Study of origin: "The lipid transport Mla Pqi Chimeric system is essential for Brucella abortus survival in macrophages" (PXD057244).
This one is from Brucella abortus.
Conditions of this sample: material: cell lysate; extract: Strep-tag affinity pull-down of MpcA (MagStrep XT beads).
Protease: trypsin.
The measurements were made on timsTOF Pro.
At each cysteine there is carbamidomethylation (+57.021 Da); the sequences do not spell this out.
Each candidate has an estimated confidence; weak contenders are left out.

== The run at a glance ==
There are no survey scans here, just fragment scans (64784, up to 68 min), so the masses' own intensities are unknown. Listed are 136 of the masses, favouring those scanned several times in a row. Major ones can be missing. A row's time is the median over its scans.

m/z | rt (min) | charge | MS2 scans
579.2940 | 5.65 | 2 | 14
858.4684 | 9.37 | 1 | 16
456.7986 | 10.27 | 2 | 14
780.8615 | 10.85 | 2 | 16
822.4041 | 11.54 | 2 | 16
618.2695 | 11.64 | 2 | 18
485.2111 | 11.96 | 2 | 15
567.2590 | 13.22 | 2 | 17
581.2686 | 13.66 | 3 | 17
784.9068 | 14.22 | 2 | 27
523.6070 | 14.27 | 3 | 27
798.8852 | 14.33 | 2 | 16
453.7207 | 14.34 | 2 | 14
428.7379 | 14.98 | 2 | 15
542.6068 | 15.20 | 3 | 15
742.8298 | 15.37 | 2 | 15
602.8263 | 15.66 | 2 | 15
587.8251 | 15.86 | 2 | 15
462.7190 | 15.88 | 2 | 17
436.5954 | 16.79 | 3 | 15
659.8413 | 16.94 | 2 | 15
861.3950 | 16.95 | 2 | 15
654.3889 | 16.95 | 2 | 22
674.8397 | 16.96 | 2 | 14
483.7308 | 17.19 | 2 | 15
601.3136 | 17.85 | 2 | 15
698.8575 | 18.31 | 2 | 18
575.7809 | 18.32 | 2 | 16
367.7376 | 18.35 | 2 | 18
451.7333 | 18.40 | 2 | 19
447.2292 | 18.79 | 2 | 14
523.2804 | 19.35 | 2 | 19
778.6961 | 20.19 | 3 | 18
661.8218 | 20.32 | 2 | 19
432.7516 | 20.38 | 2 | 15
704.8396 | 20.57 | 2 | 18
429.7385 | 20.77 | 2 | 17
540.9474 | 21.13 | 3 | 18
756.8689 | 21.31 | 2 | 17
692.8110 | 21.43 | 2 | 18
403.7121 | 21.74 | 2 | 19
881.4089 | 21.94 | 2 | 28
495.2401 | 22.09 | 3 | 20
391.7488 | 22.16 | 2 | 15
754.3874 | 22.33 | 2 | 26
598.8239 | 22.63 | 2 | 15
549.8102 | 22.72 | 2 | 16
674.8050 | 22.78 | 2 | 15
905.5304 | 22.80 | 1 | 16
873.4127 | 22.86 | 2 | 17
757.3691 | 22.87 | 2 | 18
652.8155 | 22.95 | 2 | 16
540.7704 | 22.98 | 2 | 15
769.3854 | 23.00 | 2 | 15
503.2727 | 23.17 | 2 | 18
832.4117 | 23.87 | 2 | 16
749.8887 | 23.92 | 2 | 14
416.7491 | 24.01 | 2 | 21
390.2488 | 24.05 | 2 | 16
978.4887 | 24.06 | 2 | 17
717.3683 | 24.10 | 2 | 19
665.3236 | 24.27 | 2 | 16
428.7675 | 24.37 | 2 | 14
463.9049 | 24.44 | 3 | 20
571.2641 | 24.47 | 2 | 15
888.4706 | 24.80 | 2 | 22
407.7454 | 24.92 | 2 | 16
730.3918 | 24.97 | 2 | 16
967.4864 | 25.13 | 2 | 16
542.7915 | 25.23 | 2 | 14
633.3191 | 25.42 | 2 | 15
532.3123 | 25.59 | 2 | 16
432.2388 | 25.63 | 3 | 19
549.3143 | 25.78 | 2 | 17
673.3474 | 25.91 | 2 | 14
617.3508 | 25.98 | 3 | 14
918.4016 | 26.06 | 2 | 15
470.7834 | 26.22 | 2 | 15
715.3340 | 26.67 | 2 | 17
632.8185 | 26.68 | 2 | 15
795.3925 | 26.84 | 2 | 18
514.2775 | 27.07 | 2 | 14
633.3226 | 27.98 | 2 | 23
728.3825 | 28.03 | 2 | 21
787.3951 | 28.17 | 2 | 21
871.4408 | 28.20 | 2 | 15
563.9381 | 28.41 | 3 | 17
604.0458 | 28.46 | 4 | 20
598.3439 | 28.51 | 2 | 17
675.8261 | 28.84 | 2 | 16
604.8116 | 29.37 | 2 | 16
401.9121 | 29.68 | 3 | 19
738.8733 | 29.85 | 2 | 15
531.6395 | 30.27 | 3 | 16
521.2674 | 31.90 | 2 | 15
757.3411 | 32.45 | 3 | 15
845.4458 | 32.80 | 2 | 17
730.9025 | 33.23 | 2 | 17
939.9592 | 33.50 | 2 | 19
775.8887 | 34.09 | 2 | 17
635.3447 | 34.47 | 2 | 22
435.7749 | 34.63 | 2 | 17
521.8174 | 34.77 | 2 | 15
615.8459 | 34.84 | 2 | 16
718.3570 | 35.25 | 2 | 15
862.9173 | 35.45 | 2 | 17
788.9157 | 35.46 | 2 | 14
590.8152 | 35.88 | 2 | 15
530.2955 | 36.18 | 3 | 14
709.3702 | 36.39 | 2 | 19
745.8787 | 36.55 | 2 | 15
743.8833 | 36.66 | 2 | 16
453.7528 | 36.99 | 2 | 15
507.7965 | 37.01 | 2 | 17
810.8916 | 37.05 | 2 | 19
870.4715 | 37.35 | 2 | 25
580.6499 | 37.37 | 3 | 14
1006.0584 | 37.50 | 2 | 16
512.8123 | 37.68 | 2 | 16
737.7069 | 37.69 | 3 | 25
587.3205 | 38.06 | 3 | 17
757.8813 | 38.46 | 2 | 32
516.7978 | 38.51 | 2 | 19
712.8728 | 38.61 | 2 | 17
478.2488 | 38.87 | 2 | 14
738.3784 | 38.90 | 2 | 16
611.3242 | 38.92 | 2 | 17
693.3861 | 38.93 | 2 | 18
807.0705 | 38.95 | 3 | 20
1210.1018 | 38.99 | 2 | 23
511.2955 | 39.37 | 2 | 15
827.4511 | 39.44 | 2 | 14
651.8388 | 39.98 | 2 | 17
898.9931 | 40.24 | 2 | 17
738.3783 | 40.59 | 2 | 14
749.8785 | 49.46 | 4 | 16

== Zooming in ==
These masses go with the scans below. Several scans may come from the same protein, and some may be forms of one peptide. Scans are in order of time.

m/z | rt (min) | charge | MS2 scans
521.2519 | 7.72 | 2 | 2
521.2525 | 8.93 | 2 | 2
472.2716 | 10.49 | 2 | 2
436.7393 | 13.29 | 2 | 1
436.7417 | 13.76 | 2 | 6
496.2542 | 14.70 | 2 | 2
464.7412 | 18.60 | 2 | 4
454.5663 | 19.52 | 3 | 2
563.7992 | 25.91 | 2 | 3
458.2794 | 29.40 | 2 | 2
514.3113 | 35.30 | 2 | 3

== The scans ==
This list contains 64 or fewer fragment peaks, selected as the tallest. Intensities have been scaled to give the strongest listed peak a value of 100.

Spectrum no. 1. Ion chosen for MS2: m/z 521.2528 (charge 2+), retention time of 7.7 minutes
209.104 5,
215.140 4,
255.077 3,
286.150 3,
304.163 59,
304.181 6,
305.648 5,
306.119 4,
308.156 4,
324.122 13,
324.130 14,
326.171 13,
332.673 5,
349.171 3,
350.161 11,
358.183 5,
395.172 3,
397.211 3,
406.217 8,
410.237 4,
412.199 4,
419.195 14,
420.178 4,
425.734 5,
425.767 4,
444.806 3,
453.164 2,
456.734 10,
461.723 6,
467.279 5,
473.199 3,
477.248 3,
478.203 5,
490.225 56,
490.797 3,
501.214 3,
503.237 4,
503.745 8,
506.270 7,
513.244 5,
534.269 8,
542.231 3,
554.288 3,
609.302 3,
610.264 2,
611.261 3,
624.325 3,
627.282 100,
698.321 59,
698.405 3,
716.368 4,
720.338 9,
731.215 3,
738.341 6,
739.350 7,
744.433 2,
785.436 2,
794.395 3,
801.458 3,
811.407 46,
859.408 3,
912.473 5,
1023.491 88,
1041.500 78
Top candidate: ETLAHADER
Est. probability: 0.99
Interpreted peaks:
209.104 5 internal-AH,
215.140 4 internal-TL,
255.077 3 ?,
286.150 3 y2-H2O,
304.163 59 y2,
304.181 6 ?,
305.648 5 ?,
306.119 4 ?,
308.156 4 ?,
324.122 13 ?,
324.130 14 internal-HAD,
326.171 13 b3-H2O,
332.673 5 ?,
349.171 3 ?,
350.161 11 ?,
358.183 5 ?,
395.172 3 ?,
397.211 3 b4-H2O,
406.217 8 ?,
410.237 4 ?,
412.199 4 ?,
419.195 14 y3,
420.178 4 ?,
425.734 5 ?,
425.767 4 ?,
444.806 3 ?,
453.164 2 ?,
456.734 10 y8^2,
461.723 6 ?,
467.279 5 ?,
473.199 3 y4-NH3,
477.248 3 ?,
478.203 5 ?,
490.225 56 y4,
490.797 3 ?,
501.214 3 ?,
503.237 4 ?,
503.745 8 ?,
506.270 7 ?,
513.244 5 ?,
534.269 8 b5-H2O,
542.231 3 ?,
554.288 3 ?,
609.302 3 ?,
610.264 2 y5-NH3,
611.261 3 ?,
624.325 3 ?,
627.282 100 y5,
698.321 59 y6,
698.405 3 ?,
716.368 4 ?,
720.338 9 b7-H2O,
731.215 3 ?,
738.341 6 b7,
739.350 7 ?,
744.433 2 ?,
785.436 2 ?,
794.395 3 y7-NH3,
801.458 3 ?,
811.407 46 y7,
859.408 3 ?,
912.473 5 ?,
1023.491 88 ?,
1041.500 78 precursor

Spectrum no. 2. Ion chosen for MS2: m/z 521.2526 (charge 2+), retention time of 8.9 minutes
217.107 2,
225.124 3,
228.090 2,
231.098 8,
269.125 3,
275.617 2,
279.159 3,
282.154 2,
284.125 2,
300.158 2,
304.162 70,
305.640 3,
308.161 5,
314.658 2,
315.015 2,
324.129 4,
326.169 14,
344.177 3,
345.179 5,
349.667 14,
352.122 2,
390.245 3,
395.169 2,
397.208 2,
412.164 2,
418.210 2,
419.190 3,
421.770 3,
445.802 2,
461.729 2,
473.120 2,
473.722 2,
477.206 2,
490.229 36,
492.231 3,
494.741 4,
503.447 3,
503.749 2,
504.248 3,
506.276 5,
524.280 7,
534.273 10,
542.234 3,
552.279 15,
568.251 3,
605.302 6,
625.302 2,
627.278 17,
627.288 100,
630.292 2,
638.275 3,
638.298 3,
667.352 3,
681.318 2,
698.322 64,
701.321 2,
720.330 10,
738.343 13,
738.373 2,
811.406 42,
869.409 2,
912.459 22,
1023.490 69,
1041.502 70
Same precursor as scan 1. The peaks in common include that scan's b7, y2, y3, y4, y5, y6 and y7.
Top candidate: ETLAHADER
Est. probability: 0.99
Interpreted peaks:
217.107 2 ?,
225.124 3 ?,
228.090 2 ?,
231.098 8 b2,
269.125 3 ?,
275.617 2 ?,
279.159 3 ?,
282.154 2 ?,
284.125 2 ?,
300.158 2 ?,
304.162 70 y2,
305.640 3 ?,
308.161 5 ?,
314.658 2 ?,
315.015 2 ?,
324.129 4 internal-HAD,
326.169 14 b3-H2O,
344.177 3 b3,
345.179 5 ?,
349.667 14 y6^2,
352.122 2 ?,
390.245 3 ?,
395.169 2 internal-AHAD,
397.208 2 b4-H2O,
412.164 2 ?,
418.210 2 ?,
419.190 3 y3,
421.770 3 ?,
445.802 2 ?,
461.729 2 ?,
473.120 2 ?,
473.722 2 ?,
477.206 2 ?,
490.229 36 y4,
492.231 3 ?,
494.741 4 ?,
503.447 3 ?,
503.749 2 ?,
504.248 3 ?,
506.276 5 ?,
524.280 7 ?,
534.273 10 b5-H2O,
542.234 3 ?,
552.279 15 b5,
568.251 3 ?,
605.302 6 b6-H2O,
625.302 2 ?,
627.278 17 ?,
627.288 100 y5,
630.292 2 ?,
638.275 3 ?,
638.298 3 ?,
667.352 3 ?,
681.318 2 ?,
698.322 64 y6,
701.321 2 ?,
720.330 10 b7-H2O,
738.343 13 b7,
738.373 2 ?,
811.406 42 y7,
869.409 2 ?,
912.459 22 y8,
1023.490 69 ?,
1041.502 70 precursor

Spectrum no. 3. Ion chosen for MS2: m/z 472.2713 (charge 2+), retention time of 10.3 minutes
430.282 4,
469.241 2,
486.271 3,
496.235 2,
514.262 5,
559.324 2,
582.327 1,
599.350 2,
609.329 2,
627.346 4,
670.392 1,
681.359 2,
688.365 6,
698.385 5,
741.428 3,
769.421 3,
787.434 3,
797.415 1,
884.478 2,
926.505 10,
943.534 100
Top candidate: RVEEIAAR
Est. probability: 0.99
Interpreted peaks:
430.282 4 y4,
469.241 2 ?,
486.271 3 a4,
496.235 2 ?,
514.262 5 b4,
559.324 2 y5,
582.327 1 ?,
599.350 2 a5,
609.329 2 b5-H2O,
627.346 4 b5,
670.392 1 a6,
681.359 2 b6-NH3,
688.365 6 y6,
698.385 5 b6,
741.428 3 a7,
769.421 3 b7,
787.434 3 y7,
797.415 1 ?,
884.478 2 ?,
926.505 10 ?,
943.534 100 precursor

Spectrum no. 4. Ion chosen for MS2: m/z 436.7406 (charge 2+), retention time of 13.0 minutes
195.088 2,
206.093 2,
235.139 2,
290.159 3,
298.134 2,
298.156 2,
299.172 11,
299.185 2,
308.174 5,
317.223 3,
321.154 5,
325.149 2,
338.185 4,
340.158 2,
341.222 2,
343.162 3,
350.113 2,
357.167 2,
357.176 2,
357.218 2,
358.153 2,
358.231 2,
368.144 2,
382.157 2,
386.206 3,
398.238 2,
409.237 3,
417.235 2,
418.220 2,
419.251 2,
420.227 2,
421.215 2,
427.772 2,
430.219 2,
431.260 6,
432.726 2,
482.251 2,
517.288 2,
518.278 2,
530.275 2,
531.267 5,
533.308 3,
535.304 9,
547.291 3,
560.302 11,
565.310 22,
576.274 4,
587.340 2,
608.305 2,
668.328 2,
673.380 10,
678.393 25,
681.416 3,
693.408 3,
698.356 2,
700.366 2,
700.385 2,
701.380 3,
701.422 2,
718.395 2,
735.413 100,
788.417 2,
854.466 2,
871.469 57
Top candidate: HGIQVYR
Est. probability: 0.99
Interpreted peaks:
195.088 2 b2,
206.093 2 ?,
235.139 2 ?,
290.159 3 b3-H2O,
298.134 2 ?,
298.156 2 ?,
299.172 11 internal-GIQ,
299.185 2 ?,
308.174 5 b3,
317.223 3 ?,
321.154 5 y2-NH3,
325.149 2 ?,
338.185 4 y2,
340.158 2 ?,
341.222 2 internal-IQV,
343.162 3 ?,
350.113 2 ?,
357.167 2 ?,
357.176 2 ?,
357.218 2 ?,
358.153 2 ?,
358.231 2 ?,
368.144 2 ?,
382.157 2 ?,
386.206 3 ?,
398.238 2 internal-GIQV,
409.237 3 ?,
417.235 2 ?,
418.220 2 b4-H2O,
419.251 2 ?,
420.227 2 y3-NH3,
421.215 2 ?,
427.772 2 ?,
430.219 2 ?,
431.260 6 ?,
432.726 2 ?,
482.251 2 ?,
517.288 2 b5-H2O,
518.278 2 b5-NH3,
530.275 2 ?,
531.267 5 ?,
533.308 3 ?,
535.304 9 b5,
547.291 3 ?,
560.302 11 ?,
565.310 22 y4,
576.274 4 ?,
587.340 2 ?,
608.305 2 ?,
668.328 2 ?,
673.380 10 ?,
678.393 25 y5,
681.416 3 ?,
693.408 3 ?,
698.356 2 b6,
700.366 2 ?,
700.385 2 ?,
701.380 3 ?,
701.422 2 ?,
718.395 2 y6-NH3,
735.413 100 y6,
788.417 2 ?,
854.466 2 ?,
871.469 57 ?

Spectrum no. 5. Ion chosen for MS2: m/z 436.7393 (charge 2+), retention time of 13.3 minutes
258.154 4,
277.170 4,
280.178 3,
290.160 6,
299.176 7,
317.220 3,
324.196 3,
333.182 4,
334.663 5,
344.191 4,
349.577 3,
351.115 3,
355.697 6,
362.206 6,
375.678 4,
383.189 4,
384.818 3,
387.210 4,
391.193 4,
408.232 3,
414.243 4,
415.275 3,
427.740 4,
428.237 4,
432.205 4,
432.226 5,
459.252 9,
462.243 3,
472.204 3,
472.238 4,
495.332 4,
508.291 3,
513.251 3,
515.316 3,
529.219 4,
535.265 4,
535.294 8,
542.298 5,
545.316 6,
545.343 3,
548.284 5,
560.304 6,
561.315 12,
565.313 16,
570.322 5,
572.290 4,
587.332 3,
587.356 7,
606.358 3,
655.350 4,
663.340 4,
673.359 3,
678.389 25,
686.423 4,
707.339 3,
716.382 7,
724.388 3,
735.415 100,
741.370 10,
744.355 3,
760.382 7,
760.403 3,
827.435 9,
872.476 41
Same precursor as scan 4 and at about the same time. Recurring here: scan 4's b5, y4, y5 and y6.
Top candidate: HGIQVYR
Est. probability: 0.95
Interpreted peaks:
258.154 4 ?,
277.170 4 ?,
280.178 3 a3,
290.160 6 b3-H2O,
299.176 7 ?,
317.220 3 ?,
324.196 3 ?,
333.182 4 ?,
334.663 5 ?,
344.191 4 ?,
349.577 3 ?,
351.115 3 ?,
355.697 6 ?,
362.206 6 ?,
375.678 4 ?,
383.189 4 ?,
384.818 3 ?,
387.210 4 ?,
391.193 4 ?,
408.232 3 ?,
414.243 4 ?,
415.275 3 ?,
427.740 4 precursor-H2O^2,
428.237 4 precursor-H2O^2 M+1,
432.205 4 ?,
432.226 5 ?,
459.252 9 ?,
462.243 3 ?,
472.204 3 ?,
472.238 4 ?,
495.332 4 ?,
508.291 3 ?,
513.251 3 ?,
515.316 3 ?,
529.219 4 ?,
535.265 4 ?,
535.294 8 b5,
542.298 5 ?,
545.316 6 ?,
545.343 3 ?,
548.284 5 y4-NH3,
560.304 6 ?,
561.315 12 ?,
565.313 16 y4,
570.322 5 ?,
572.290 4 ?,
587.332 3 ?,
587.356 7 ?,
606.358 3 ?,
655.350 4 ?,
663.340 4 ?,
673.359 3 ?,
678.389 25 y5,
686.423 4 ?,
707.339 3 ?,
716.382 7 ?,
724.388 3 ?,
735.415 100 y6,
741.370 10 ?,
744.355 3 ?,
760.382 7 ?,
760.403 3 ?,
827.435 9 ?,
872.476 41 precursor

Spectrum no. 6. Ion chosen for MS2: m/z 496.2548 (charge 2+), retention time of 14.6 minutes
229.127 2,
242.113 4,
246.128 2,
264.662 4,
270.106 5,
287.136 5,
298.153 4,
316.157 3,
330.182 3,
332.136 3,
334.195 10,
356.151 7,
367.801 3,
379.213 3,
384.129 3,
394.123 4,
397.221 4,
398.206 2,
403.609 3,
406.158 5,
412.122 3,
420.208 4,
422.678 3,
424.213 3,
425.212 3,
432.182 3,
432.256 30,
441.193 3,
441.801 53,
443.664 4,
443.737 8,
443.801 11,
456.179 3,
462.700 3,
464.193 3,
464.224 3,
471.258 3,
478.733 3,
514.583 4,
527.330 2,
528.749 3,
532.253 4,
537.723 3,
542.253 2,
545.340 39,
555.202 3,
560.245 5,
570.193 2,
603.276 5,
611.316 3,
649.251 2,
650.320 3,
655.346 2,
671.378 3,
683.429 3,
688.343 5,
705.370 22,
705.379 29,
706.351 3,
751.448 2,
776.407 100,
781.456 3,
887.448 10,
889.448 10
Top candidate: SQACLVSAR
Est. probability: 0.99
Interpreted peaks:
229.127 2 y2-NH3,
242.113 4 ?,
246.128 2 ?,
264.662 4 y5-NH3^2,
270.106 5 b3-NH3,
287.136 5 b3,
298.153 4 ?,
316.157 3 y3-NH3,
330.182 3 ?,
332.136 3 ?,
334.195 10 ?,
356.151 7 ?,
367.801 3 ?,
379.213 3 ?,
384.129 3 ?,
394.123 4 ?,
397.221 4 ?,
398.206 2 ?,
403.609 3 ?,
406.158 5 ?,
412.122 3 ?,
420.208 4 ?,
422.678 3 ?,
424.213 3 ?,
425.212 3 ?,
432.182 3 ?,
432.256 30 y4,
441.193 3 ?,
441.801 53 ?,
443.664 4 ?,
443.737 8 ?,
443.801 11 ?,
456.179 3 ?,
462.700 3 ?,
464.193 3 ?,
464.224 3 ?,
471.258 3 ?,
478.733 3 ?,
514.583 4 ?,
527.330 2 y5-H2O,
528.749 3 ?,
532.253 4 a5,
537.723 3 ?,
542.253 2 ?,
545.340 39 y5,
555.202 3 ?,
560.245 5 b5,
570.193 2 ?,
603.276 5 ?,
611.316 3 ?,
649.251 2 ?,
650.320 3 ?,
655.346 2 ?,
671.378 3 ?,
683.429 3 ?,
688.343 5 y6-NH3,
705.370 22 y6,
705.379 29 ?,
706.351 3 ?,
751.448 2 ?,
776.407 100 y7,
781.456 3 ?,
887.448 10 ?,
889.448 10 ?

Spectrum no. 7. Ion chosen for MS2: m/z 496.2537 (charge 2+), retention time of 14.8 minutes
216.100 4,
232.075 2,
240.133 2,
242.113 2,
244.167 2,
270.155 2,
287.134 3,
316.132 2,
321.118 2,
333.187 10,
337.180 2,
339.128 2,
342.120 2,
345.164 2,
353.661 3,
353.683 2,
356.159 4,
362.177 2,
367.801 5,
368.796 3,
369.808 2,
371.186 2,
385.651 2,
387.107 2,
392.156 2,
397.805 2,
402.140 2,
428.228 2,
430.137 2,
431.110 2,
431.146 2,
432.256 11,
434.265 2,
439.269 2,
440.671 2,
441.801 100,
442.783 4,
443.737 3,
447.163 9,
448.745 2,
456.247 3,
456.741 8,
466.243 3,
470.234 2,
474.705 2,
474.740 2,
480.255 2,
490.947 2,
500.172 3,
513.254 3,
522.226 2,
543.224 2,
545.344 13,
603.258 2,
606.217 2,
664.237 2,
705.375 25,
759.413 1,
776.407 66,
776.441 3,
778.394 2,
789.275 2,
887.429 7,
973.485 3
The same precursor as scan 6 and at about the same time. Shared peaks include that scan's b3, y4, y5, y6 and y7.
Top candidate: SQACLVSAR
Est. probability: 0.99
Interpreted peaks:
216.100 4 b2,
232.075 2 internal-AC,
240.133 2 ?,
242.113 2 ?,
244.167 2 ?,
270.155 2 ?,
287.134 3 b3,
316.132 2 ?,
321.118 2 ?,
333.187 10 y3,
337.180 2 ?,
339.128 2 ?,
342.120 2 ?,
345.164 2 ?,
353.661 3 ?,
353.683 2 ?,
356.159 4 ?,
362.177 2 ?,
367.801 5 ?,
368.796 3 ?,
369.808 2 ?,
371.186 2 ?,
385.651 2 ?,
387.107 2 ?,
392.156 2 ?,
397.805 2 ?,
402.140 2 ?,
428.228 2 ?,
430.137 2 b4-NH3,
431.110 2 ?,
431.146 2 ?,
432.256 11 y4,
434.265 2 ?,
439.269 2 ?,
440.671 2 ?,
441.801 100 ?,
442.783 4 ?,
443.737 3 y8-H2O^2,
447.163 9 b4,
448.745 2 ?,
456.247 3 ?,
456.741 8 ?,
466.243 3 ?,
470.234 2 ?,
474.705 2 ?,
474.740 2 ?,
480.255 2 ?,
490.947 2 ?,
500.172 3 ?,
513.254 3 ?,
522.226 2 ?,
543.224 2 b5-NH3,
545.344 13 y5,
603.258 2 ?,
606.217 2 ?,
664.237 2 ?,
705.375 25 y6,
759.413 1 ?,
776.407 66 y7,
776.441 3 ?,
778.394 2 ?,
789.275 2 ?,
887.429 7 y8-NH3,
973.485 3 ?

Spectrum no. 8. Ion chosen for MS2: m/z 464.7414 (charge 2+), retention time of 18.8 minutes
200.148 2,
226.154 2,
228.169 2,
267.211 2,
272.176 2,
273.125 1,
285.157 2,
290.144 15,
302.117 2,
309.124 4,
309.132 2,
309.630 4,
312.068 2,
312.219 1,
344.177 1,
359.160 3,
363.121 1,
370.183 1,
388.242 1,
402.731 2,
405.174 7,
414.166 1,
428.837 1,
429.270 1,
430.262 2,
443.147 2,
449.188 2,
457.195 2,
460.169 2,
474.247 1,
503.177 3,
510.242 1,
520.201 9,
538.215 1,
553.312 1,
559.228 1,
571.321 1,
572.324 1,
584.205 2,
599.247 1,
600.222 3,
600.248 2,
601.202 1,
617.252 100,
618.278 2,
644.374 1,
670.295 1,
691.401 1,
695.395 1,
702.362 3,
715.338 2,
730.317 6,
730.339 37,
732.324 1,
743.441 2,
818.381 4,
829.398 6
Top candidate: VVLPDDDR
Est. probability: 0.99
Interpreted peaks:
200.148 2 ?,
226.154 2 ?,
228.169 2 ?,
267.211 2 ?,
272.176 2 ?,
273.125 1 ?,
285.157 2 ?,
290.144 15 y2,
302.117 2 ?,
309.124 4 ?,
309.132 2 y5^2,
309.630 4 ?,
312.068 2 ?,
312.219 1 ?,
344.177 1 ?,
359.160 3 ?,
363.121 1 ?,
370.183 1 ?,
388.242 1 ?,
402.731 2 ?,
405.174 7 y3,
414.166 1 ?,
428.837 1 ?,
429.270 1 ?,
430.262 2 ?,
443.147 2 ?,
449.188 2 ?,
457.195 2 ?,
460.169 2 ?,
474.247 1 ?,
503.177 3 y4-NH3,
510.242 1 ?,
520.201 9 y4,
538.215 1 ?,
553.312 1 ?,
559.228 1 ?,
571.321 1 ?,
572.324 1 ?,
584.205 2 ?,
599.247 1 y5-H2O,
600.222 3 y5-NH3,
600.248 2 ?,
601.202 1 ?,
617.252 100 y5,
618.278 2 ?,
644.374 1 ?,
670.295 1 ?,
691.401 1 ?,
695.395 1 ?,
702.362 3 ?,
715.338 2 ?,
730.317 6 ?,
730.339 37 y6,
732.324 1 ?,
743.441 2 ?,
818.381 4 ?,
829.398 6 y7

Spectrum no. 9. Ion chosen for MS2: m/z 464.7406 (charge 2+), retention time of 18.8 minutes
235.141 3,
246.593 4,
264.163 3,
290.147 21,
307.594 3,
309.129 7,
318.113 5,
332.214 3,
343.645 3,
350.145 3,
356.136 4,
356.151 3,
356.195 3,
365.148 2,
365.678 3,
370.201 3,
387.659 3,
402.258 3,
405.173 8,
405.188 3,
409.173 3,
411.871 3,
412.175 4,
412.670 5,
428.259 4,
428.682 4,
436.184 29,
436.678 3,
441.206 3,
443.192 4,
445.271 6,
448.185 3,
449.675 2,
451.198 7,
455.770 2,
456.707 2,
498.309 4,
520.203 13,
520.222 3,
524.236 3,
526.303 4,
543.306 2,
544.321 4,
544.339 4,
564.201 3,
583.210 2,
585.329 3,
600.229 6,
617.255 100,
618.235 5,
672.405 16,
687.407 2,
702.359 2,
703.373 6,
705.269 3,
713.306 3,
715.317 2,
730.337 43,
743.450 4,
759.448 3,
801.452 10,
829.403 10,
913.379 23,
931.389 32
Same precursor as scan 8 and at about the same time. Shared peaks include that scan's y2, y3, y4, y5, y5^2, y6 and y7.
Top candidate: VVLPDDDR
Est. probability: 0.99
Interpreted peaks:
235.141 3 ?,
246.593 4 ?,
264.163 3 ?,
290.147 21 y2,
307.594 3 ?,
309.129 7 y5^2,
318.113 5 ?,
332.214 3 ?,
343.645 3 ?,
350.145 3 ?,
356.136 4 ?,
356.151 3 ?,
356.195 3 ?,
365.148 2 ?,
365.678 3 y6^2,
370.201 3 ?,
387.659 3 ?,
402.258 3 ?,
405.173 8 y3,
405.188 3 ?,
409.173 3 ?,
411.871 3 ?,
412.175 4 ?,
412.670 5 ?,
428.259 4 ?,
428.682 4 ?,
436.184 29 ?,
436.678 3 ?,
441.206 3 ?,
443.192 4 ?,
445.271 6 ?,
448.185 3 ?,
449.675 2 ?,
451.198 7 ?,
455.770 2 ?,
456.707 2 ?,
498.309 4 ?,
520.203 13 y4,
520.222 3 ?,
524.236 3 ?,
526.303 4 ?,
543.306 2 ?,
544.321 4 ?,
544.339 4 ?,
564.201 3 ?,
583.210 2 ?,
585.329 3 ?,
600.229 6 y5-NH3,
617.255 100 y5,
618.235 5 ?,
672.405 16 ?,
687.407 2 ?,
702.359 2 ?,
703.373 6 ?,
705.269 3 ?,
713.306 3 y6-NH3,
715.317 2 ?,
730.337 43 y6,
743.450 4 ?,
759.448 3 ?,
801.452 10 ?,
829.403 10 y7,
913.379 23 ?,
931.389 32 ?

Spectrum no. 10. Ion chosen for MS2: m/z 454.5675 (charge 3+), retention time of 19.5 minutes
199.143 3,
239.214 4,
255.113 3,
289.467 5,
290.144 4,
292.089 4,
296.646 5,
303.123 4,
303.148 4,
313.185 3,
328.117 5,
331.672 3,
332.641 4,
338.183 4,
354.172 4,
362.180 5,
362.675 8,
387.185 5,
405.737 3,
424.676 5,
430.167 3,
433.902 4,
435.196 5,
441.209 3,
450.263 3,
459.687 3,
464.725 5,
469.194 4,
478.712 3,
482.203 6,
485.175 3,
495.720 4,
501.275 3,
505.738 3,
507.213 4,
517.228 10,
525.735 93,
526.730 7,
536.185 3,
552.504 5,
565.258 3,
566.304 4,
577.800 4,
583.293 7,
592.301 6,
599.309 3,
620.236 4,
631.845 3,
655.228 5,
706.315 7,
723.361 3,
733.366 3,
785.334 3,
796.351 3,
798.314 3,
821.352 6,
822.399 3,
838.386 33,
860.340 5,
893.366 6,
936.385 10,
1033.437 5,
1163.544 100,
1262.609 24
Compared with scan 8, this peptide measures about 433.21 Da heavier. Moved by the same mass, divided by the ion's charge: that scan's y2 to 723.361 (y5 here), y3 to 838.386 (y6 here), y5^2 to 525.735 (y8^2 here), y6 to 1163.544 (y9 here), y7 to 1262.609 (y10 here).
Top candidate: VVLPDDDRNYR
Est. probability: 0.99
Interpreted peaks:
199.143 3 b2,
239.214 4 ?,
255.113 3 ?,
289.467 5 ?,
290.144 4 ?,
292.089 4 ?,
296.646 5 ?,
303.123 4 ?,
303.148 4 ?,
313.185 3 ?,
328.117 5 internal-PDD,
331.672 3 ?,
332.641 4 ?,
338.183 4 y2,
354.172 4 ?,
362.180 5 y5^2,
362.675 8 ?,
387.185 5 ?,
405.737 3 ?,
424.676 5 ?,
430.167 3 ?,
433.902 4 ?,
435.196 5 y3-NH3,
441.209 3 ?,
450.263 3 ?,
459.687 3 ?,
464.725 5 ?,
469.194 4 ?,
478.712 3 ?,
482.203 6 ?,
485.175 3 ?,
495.720 4 ?,
501.275 3 ?,
505.738 3 ?,
507.213 4 ?,
517.228 10 y8-NH3^2,
525.735 93 y8^2,
526.730 7 ?,
536.185 3 ?,
552.504 5 ?,
565.258 3 ?,
566.304 4 ?,
577.800 4 ?,
583.293 7 ?,
592.301 6 ?,
599.309 3 ?,
620.236 4 ?,
631.845 3 ?,
655.228 5 ?,
706.315 7 y5-NH3,
723.361 3 y5,
733.366 3 ?,
785.334 3 ?,
796.351 3 ?,
798.314 3 ?,
821.352 6 y6-NH3,
822.399 3 ?,
838.386 33 y6,
860.340 5 ?,
893.366 6 ?,
936.385 10 y7-NH3,
1033.437 5 y8-NH3,
1163.544 100 y9,
1262.609 24 y10

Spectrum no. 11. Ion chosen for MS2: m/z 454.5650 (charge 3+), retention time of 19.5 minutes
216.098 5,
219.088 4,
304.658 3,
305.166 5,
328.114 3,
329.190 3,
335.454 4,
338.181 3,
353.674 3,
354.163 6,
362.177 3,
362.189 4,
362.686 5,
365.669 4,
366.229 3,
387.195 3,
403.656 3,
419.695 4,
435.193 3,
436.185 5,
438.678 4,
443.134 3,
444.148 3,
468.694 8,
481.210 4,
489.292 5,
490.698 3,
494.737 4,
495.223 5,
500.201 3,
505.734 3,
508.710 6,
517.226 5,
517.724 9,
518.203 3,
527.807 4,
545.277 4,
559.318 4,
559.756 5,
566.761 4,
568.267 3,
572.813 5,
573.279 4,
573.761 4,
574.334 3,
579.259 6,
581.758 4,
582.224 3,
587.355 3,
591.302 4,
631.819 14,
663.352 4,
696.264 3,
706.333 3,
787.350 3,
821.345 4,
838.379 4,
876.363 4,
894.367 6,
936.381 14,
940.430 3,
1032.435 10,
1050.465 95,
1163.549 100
The same precursor as scan 10 and at about the same time. Recurring here: scan 10's y2, y5^2, y6 and y9.
Top candidate: VVLPDDDRNYR
Est. probability: 0.99
Interpreted peaks:
216.098 5 ?,
219.088 4 ?,
304.658 3 ?,
305.166 5 ?,
328.114 3 internal-PDD,
329.190 3 ?,
335.454 4 ?,
338.181 3 y2,
353.674 3 ?,
354.163 6 ?,
362.177 3 y5^2,
362.189 4 ?,
362.686 5 ?,
365.669 4 ?,
366.229 3 ?,
387.195 3 ?,
403.656 3 ?,
419.695 4 y6^2,
435.193 3 y3-NH3,
436.185 5 ?,
438.678 4 ?,
443.134 3 ?,
444.148 3 ?,
468.694 8 y7-NH3^2,
481.210 4 ?,
489.292 5 ?,
490.698 3 ?,
494.737 4 ?,
495.223 5 ?,
500.201 3 ?,
505.734 3 ?,
508.710 6 ?,
517.226 5 y8-NH3^2,
517.724 9 ?,
518.203 3 ?,
527.807 4 ?,
545.277 4 ?,
559.318 4 ?,
559.756 5 ?,
566.761 4 ?,
568.267 3 ?,
572.813 5 ?,
573.279 4 y9-H2O^2,
573.761 4 y9-NH3^2,
574.334 3 ?,
579.259 6 ?,
581.758 4 ?,
582.224 3 ?,
587.355 3 ?,
591.302 4 y4-NH3,
631.819 14 y10^2,
663.352 4 ?,
696.264 3 ?,
706.333 3 y5-NH3,
787.350 3 ?,
821.345 4 y6-NH3,
838.379 4 y6,
876.363 4 ?,
894.367 6 ?,
936.381 14 y7-NH3,
940.430 3 ?,
1032.435 10 y8-H2O,
1050.465 95 y8,
1163.549 100 y9

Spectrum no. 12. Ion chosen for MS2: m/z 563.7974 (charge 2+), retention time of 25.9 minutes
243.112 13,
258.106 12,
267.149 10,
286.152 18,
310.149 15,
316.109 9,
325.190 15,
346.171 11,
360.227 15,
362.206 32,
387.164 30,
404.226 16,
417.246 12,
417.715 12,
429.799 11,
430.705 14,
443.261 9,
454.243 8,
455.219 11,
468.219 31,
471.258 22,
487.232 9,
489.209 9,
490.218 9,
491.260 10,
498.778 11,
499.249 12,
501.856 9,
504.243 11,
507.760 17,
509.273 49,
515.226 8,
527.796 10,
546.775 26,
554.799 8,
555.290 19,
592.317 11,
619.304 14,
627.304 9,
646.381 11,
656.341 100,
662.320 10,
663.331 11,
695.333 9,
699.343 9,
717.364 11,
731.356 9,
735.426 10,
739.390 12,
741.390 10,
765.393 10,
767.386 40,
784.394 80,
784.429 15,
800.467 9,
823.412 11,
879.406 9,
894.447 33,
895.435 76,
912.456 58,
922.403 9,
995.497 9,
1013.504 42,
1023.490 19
Top candidate: LTQQFFSQK
Est. probability: 0.99
Interpreted peaks:
243.112 13 ?,
258.106 12 ?,
267.149 10 ?,
286.152 18 ?,
310.149 15 ?,
316.109 9 ?,
325.190 15 b3-H2O,
346.171 11 ?,
360.227 15 ?,
362.206 32 y3,
387.164 30 ?,
404.226 16 ?,
417.246 12 ?,
417.715 12 ?,
429.799 11 ?,
430.705 14 ?,
443.261 9 a4,
454.243 8 ?,
455.219 11 ?,
468.219 31 ?,
471.258 22 b4,
487.232 9 ?,
489.209 9 ?,
490.218 9 ?,
491.260 10 y4-H2O,
498.778 11 ?,
499.249 12 ?,
501.856 9 ?,
504.243 11 ?,
507.760 17 ?,
509.273 49 y4,
515.226 8 ?,
527.796 10 ?,
546.775 26 ?,
554.799 8 precursor-H2O^2,
555.290 19 precursor-NH3^2,
592.317 11 ?,
619.304 14 ?,
627.304 9 ?,
646.381 11 ?,
656.341 100 y5,
662.320 10 ?,
663.331 11 ?,
695.333 9 ?,
699.343 9 ?,
717.364 11 ?,
731.356 9 ?,
735.426 10 ?,
739.390 12 ?,
741.390 10 ?,
765.393 10 b6,
767.386 40 ?,
784.394 80 y6,
784.429 15 ?,
800.467 9 ?,
823.412 11 ?,
879.406 9 ?,
894.447 33 y7-H2O,
895.435 76 y7-NH3,
912.456 58 y7,
922.403 9 ?,
995.497 9 y8-H2O,
1013.504 42 y8,
1023.490 19 ?

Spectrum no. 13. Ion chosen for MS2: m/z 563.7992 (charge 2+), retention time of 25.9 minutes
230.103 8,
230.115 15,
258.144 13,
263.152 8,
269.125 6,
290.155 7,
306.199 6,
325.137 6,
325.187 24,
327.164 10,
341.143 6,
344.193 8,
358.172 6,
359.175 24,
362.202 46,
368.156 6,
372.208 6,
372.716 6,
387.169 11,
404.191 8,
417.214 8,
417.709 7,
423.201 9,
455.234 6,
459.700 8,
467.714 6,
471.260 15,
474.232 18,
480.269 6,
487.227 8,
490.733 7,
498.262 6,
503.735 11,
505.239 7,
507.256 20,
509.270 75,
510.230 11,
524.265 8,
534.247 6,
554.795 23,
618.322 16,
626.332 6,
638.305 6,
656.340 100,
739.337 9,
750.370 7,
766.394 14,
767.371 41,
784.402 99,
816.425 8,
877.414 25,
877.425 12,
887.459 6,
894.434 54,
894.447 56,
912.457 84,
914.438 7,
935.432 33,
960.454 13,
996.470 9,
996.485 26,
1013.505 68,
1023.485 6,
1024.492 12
The same precursor as scan 12 and at about the same time. The peaks in common include scan 12's b4, y3, y4, y5, y6, y7 and y8.
Top candidate: LTQQFFSQK
Est. probability: 0.99
Interpreted peaks:
230.103 8 ?,
230.115 15 internal-TQ,
258.144 13 y2-NH3,
263.152 8 ?,
269.125 6 ?,
290.155 7 ?,
306.199 6 ?,
325.137 6 ?,
325.187 24 b3-H2O,
327.164 10 ?,
341.143 6 ?,
344.193 8 y3-H2O,
358.172 6 internal-TQQ,
359.175 24 ?,
362.202 46 y3,
368.156 6 ?,
372.208 6 ?,
372.716 6 ?,
387.169 11 ?,
404.191 8 internal-QQF,
417.214 8 ?,
417.709 7 ?,
423.201 9 internal-QFF,
455.234 6 ?,
459.700 8 ?,
467.714 6 ?,
471.260 15 b4,
474.232 18 ?,
480.269 6 ?,
487.227 8 ?,
490.733 7 ?,
498.262 6 ?,
503.735 11 ?,
505.239 7 internal-TQQF,
507.256 20 y8^2,
509.270 75 y4,
510.230 11 ?,
524.265 8 ?,
534.247 6 ?,
554.795 23 precursor-H2O^2,
618.322 16 b5,
626.332 6 ?,
638.305 6 ?,
656.340 100 y5,
739.337 9 ?,
750.370 7 ?,
766.394 14 y6-H2O,
767.371 41 y6-NH3,
784.402 99 y6,
816.425 8 ?,
877.414 25 ?,
877.425 12 ?,
887.459 6 ?,
894.434 54 ?,
894.447 56 y7-H2O,
912.457 84 y7,
914.438 7 ?,
935.432 33 ?,
960.454 13 ?,
996.470 9 ?,
996.485 26 y8-NH3,
1013.505 68 y8,
1023.485 6 ?,
1024.492 12 ?

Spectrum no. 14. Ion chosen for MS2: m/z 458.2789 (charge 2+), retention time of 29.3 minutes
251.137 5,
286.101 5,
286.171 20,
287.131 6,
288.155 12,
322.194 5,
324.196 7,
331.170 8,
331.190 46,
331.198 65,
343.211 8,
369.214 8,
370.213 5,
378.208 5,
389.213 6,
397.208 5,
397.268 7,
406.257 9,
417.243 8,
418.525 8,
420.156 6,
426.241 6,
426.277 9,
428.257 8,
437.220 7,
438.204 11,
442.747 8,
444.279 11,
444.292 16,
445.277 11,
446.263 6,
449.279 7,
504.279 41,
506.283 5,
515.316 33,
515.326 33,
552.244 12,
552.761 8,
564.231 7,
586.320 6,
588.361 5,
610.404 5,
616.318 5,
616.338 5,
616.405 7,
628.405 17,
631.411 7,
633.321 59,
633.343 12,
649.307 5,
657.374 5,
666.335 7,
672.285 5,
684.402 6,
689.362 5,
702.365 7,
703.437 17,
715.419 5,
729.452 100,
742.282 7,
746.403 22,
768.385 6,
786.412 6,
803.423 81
Top candidate: SVTLALPSK
Est. probability: 0.99
Interpreted peaks:
251.137 5 ?,
286.101 5 ?,
286.171 20 ?,
287.131 6 ?,
288.155 12 b3,
322.194 5 ?,
324.196 7 ?,
331.170 8 ?,
331.190 46 ?,
331.198 65 y3,
343.211 8 ?,
369.214 8 internal-ALPS,
370.213 5 ?,
378.208 5 ?,
389.213 6 ?,
397.208 5 ?,
397.268 7 ?,
406.257 9 ?,
417.243 8 ?,
418.525 8 ?,
420.156 6 ?,
426.241 6 ?,
426.277 9 y4-H2O,
428.257 8 ?,
437.220 7 ?,
438.204 11 ?,
442.747 8 ?,
444.279 11 y4,
444.292 16 ?,
445.277 11 ?,
446.263 6 ?,
449.279 7 precursor-H2O^2,
504.279 41 ?,
506.283 5 ?,
515.316 33 y5,
515.326 33 ?,
552.244 12 ?,
552.761 8 ?,
564.231 7 ?,
586.320 6 ?,
588.361 5 ?,
610.404 5 ?,
616.318 5 ?,
616.338 5 ?,
616.405 7 ?,
628.405 17 y6,
631.411 7 ?,
633.321 59 ?,
633.343 12 ?,
649.307 5 ?,
657.374 5 ?,
666.335 7 ?,
672.285 5 ?,
684.402 6 ?,
689.362 5 ?,
702.365 7 ?,
703.437 17 ?,
715.419 5 ?,
729.452 100 y7,
742.282 7 ?,
746.403 22 ?,
768.385 6 ?,
786.412 6 ?,
803.423 81 ?
Probable second peptide in the scan: LGIESLER/2 at m/z 458.76, with 417.243 (y3); 504.279 (y4); 633.321 (y5); 746.403 (y6); 803.423 (y7)

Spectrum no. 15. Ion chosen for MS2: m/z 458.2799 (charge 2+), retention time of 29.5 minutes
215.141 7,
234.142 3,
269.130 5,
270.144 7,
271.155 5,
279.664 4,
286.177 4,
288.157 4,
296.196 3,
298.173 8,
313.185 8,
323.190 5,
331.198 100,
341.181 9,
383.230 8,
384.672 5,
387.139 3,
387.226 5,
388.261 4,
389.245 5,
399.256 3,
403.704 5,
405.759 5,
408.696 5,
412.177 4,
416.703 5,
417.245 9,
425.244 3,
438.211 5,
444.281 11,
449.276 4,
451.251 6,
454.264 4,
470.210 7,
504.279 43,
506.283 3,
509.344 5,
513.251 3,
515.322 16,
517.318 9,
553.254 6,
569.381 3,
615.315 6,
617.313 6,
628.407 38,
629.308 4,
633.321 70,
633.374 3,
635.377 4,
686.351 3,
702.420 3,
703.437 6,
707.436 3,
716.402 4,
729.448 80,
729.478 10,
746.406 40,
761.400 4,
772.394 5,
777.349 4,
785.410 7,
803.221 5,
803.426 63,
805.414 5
The same precursor as scan 14 and at about the same time. Shared peaks include that scan's b3, y3, y4, y5, y6 and y7.
Top candidate: SVTLALPSK
Est. probability: 0.99
Interpreted peaks:
215.141 7 ?,
234.142 3 y2,
269.130 5 ?,
270.144 7 b3-H2O,
271.155 5 ?,
279.664 4 ?,
286.177 4 internal-TLA,
288.157 4 b3,
296.196 3 ?,
298.173 8 ?,
313.185 8 y3-H2O,
323.190 5 ?,
331.198 100 y3,
341.181 9 ?,
383.230 8 b4-H2O,
384.672 5 ?,
387.139 3 ?,
387.226 5 ?,
388.261 4 ?,
389.245 5 ?,
399.256 3 ?,
403.704 5 ?,
405.759 5 y8-H2O^2,
408.696 5 ?,
412.177 4 ?,
416.703 5 ?,
417.245 9 ?,
425.244 3 ?,
438.211 5 ?,
444.281 11 y4,
449.276 4 precursor-H2O^2,
451.251 6 ?,
454.264 4 b5-H2O,
470.210 7 ?,
504.279 43 ?,
506.283 3 ?,
509.344 5 ?,
513.251 3 ?,
515.322 16 y5,
517.318 9 ?,
553.254 6 ?,
569.381 3 ?,
615.315 6 ?,
617.313 6 ?,
628.407 38 y6,
629.308 4 ?,
633.321 70 ?,
633.374 3 ?,
635.377 4 ?,
686.351 3 ?,
702.420 3 ?,
703.437 6 ?,
707.436 3 ?,
716.402 4 ?,
729.448 80 y7,
729.478 10 ?,
746.406 40 ?,
761.400 4 ?,
772.394 5 ?,
777.349 4 ?,
785.410 7 ?,
803.221 5 ?,
803.426 63 ?,
805.414 5 ?
Probable second peptide in the scan: LGIESLER/2 at m/z 458.76, with 417.245 (y3); 504.279 (y4); 633.321 (y5); 746.406 (y6); 803.426 (y7)

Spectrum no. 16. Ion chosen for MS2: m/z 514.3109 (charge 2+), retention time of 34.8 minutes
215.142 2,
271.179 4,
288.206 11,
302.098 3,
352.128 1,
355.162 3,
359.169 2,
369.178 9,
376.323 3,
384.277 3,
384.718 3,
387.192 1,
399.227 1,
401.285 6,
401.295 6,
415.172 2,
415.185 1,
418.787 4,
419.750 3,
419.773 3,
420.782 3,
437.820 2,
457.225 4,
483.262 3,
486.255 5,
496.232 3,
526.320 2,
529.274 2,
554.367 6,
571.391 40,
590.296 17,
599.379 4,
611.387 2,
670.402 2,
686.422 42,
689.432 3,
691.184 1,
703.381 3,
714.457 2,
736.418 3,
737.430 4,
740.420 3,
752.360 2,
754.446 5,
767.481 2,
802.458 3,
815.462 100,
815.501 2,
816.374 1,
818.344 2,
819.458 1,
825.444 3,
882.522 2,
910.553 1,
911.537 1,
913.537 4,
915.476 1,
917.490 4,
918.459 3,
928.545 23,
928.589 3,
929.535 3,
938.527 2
Top candidate: VLEDGIILR
Est. probability: 0.99
Interpreted peaks:
215.142 2 ?,
271.179 4 y2-NH3,
288.206 11 y2,
302.098 3 internal-EDG,
352.128 1 ?,
355.162 3 ?,
359.169 2 ?,
369.178 9 ?,
376.323 3 ?,
384.277 3 ?,
384.718 3 ?,
387.192 1 ?,
399.227 1 y7-H2O^2,
401.285 6 y3,
401.295 6 ?,
415.172 2 ?,
415.185 1 internal-LEDG,
418.787 4 ?,
419.750 3 ?,
419.773 3 ?,
420.782 3 ?,
437.820 2 ?,
457.225 4 b4,
483.262 3 ?,
486.255 5 ?,
496.232 3 b5-H2O,
526.320 2 ?,
529.274 2 ?,
554.367 6 y5-NH3,
571.391 40 y5,
590.296 17 ?,
599.379 4 ?,
611.387 2 ?,
670.402 2 ?,
686.422 42 y6,
689.432 3 ?,
691.184 1 ?,
703.381 3 ?,
714.457 2 ?,
736.418 3 ?,
737.430 4 ?,
740.420 3 b7,
752.360 2 ?,
754.446 5 ?,
767.481 2 ?,
802.458 3 ?,
815.462 100 y7,
815.501 2 ?,
816.374 1 ?,
818.344 2 ?,
819.458 1 ?,
825.444 3 ?,
882.522 2 ?,
910.553 1 ?,
911.537 1 ?,
913.537 4 ?,
915.476 1 ?,
917.490 4 ?,
918.459 3 ?,
928.545 23 y8,
928.589 3 ?,
929.535 3 ?,
938.527 2 ?

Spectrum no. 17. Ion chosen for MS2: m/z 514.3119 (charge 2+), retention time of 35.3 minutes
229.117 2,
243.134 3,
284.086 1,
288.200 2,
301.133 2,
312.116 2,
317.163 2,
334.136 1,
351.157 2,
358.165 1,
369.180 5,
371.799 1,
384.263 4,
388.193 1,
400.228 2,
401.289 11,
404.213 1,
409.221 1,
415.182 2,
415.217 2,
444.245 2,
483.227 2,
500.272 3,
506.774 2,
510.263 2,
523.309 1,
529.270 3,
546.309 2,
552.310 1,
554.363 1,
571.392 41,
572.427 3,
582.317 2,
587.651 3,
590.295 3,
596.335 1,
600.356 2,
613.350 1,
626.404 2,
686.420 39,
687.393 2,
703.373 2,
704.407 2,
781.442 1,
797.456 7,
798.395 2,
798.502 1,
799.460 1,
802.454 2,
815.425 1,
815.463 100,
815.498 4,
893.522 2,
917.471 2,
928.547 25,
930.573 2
The same precursor as scan 16. Recurring here: scan 16's y2, y3, y5, y6, y7 and y8.
Top candidate: VLEDGIILR
Est. probability: 0.99
Interpreted peaks:
229.117 2 ?,
243.134 3 internal-LE,
284.086 1 ?,
288.200 2 y2,
301.133 2 ?,
312.116 2 ?,
317.163 2 ?,
334.136 1 ?,
351.157 2 ?,
358.165 1 ?,
369.180 5 ?,
371.799 1 ?,
384.263 4 y3-NH3,
388.193 1 ?,
400.228 2 ?,
401.289 11 y3,
404.213 1 ?,
409.221 1 ?,
415.182 2 internal-LEDG,
415.217 2 ?,
444.245 2 ?,
483.227 2 ?,
500.272 3 ?,
506.774 2 ?,
510.263 2 ?,
523.309 1 ?,
529.270 3 ?,
546.309 2 ?,
552.310 1 ?,
554.363 1 y5-NH3,
571.392 41 y5,
572.427 3 ?,
582.317 2 ?,
587.651 3 ?,
590.295 3 ?,
596.335 1 ?,
600.356 2 ?,
613.350 1 ?,
626.404 2 ?,
686.420 39 y6,
687.393 2 ?,
703.373 2 ?,
704.407 2 ?,
781.442 1 ?,
797.456 7 y7-H2O,
798.395 2 ?,
798.502 1 ?,
799.460 1 ?,
802.454 2 ?,
815.425 1 ?,
815.463 100 y7,
815.498 4 ?,
893.522 2 ?,
917.471 2 ?,
928.547 25 y8,
930.573 2 ?

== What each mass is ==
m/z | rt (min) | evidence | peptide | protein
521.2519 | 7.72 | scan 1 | ETLAHADER | hisG
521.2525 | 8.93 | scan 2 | ETLAHADER | hisG
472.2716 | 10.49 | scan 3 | RVEEIAAR | hisG
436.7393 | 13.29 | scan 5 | HGIQVYR | hisG
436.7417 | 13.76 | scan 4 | HGIQVYR | hisG
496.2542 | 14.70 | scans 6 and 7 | SQACLVSAR | hisG
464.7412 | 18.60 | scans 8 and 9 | VVLPDDDR | hisG
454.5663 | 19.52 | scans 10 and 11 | VVLPDDDRNYR | hisG
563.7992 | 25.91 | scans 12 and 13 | LTQQFFSQK | hisG
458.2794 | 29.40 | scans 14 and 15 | SVTLALPSK | hisG
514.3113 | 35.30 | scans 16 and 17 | VLEDGIILR | hisG

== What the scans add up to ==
- Scans 1, 2, 3, 4, 5, 6, 7, 8, 9, 10, 11, 12, 13, 14, 15, 16 and 17: 9 peptides of ATP phosphoribosyltransferase (hisG, Q579Q6). These scans cover residues 2-10, 28-38, 78-86, 141-156, 193-210 and 217-224 of its 231 residues.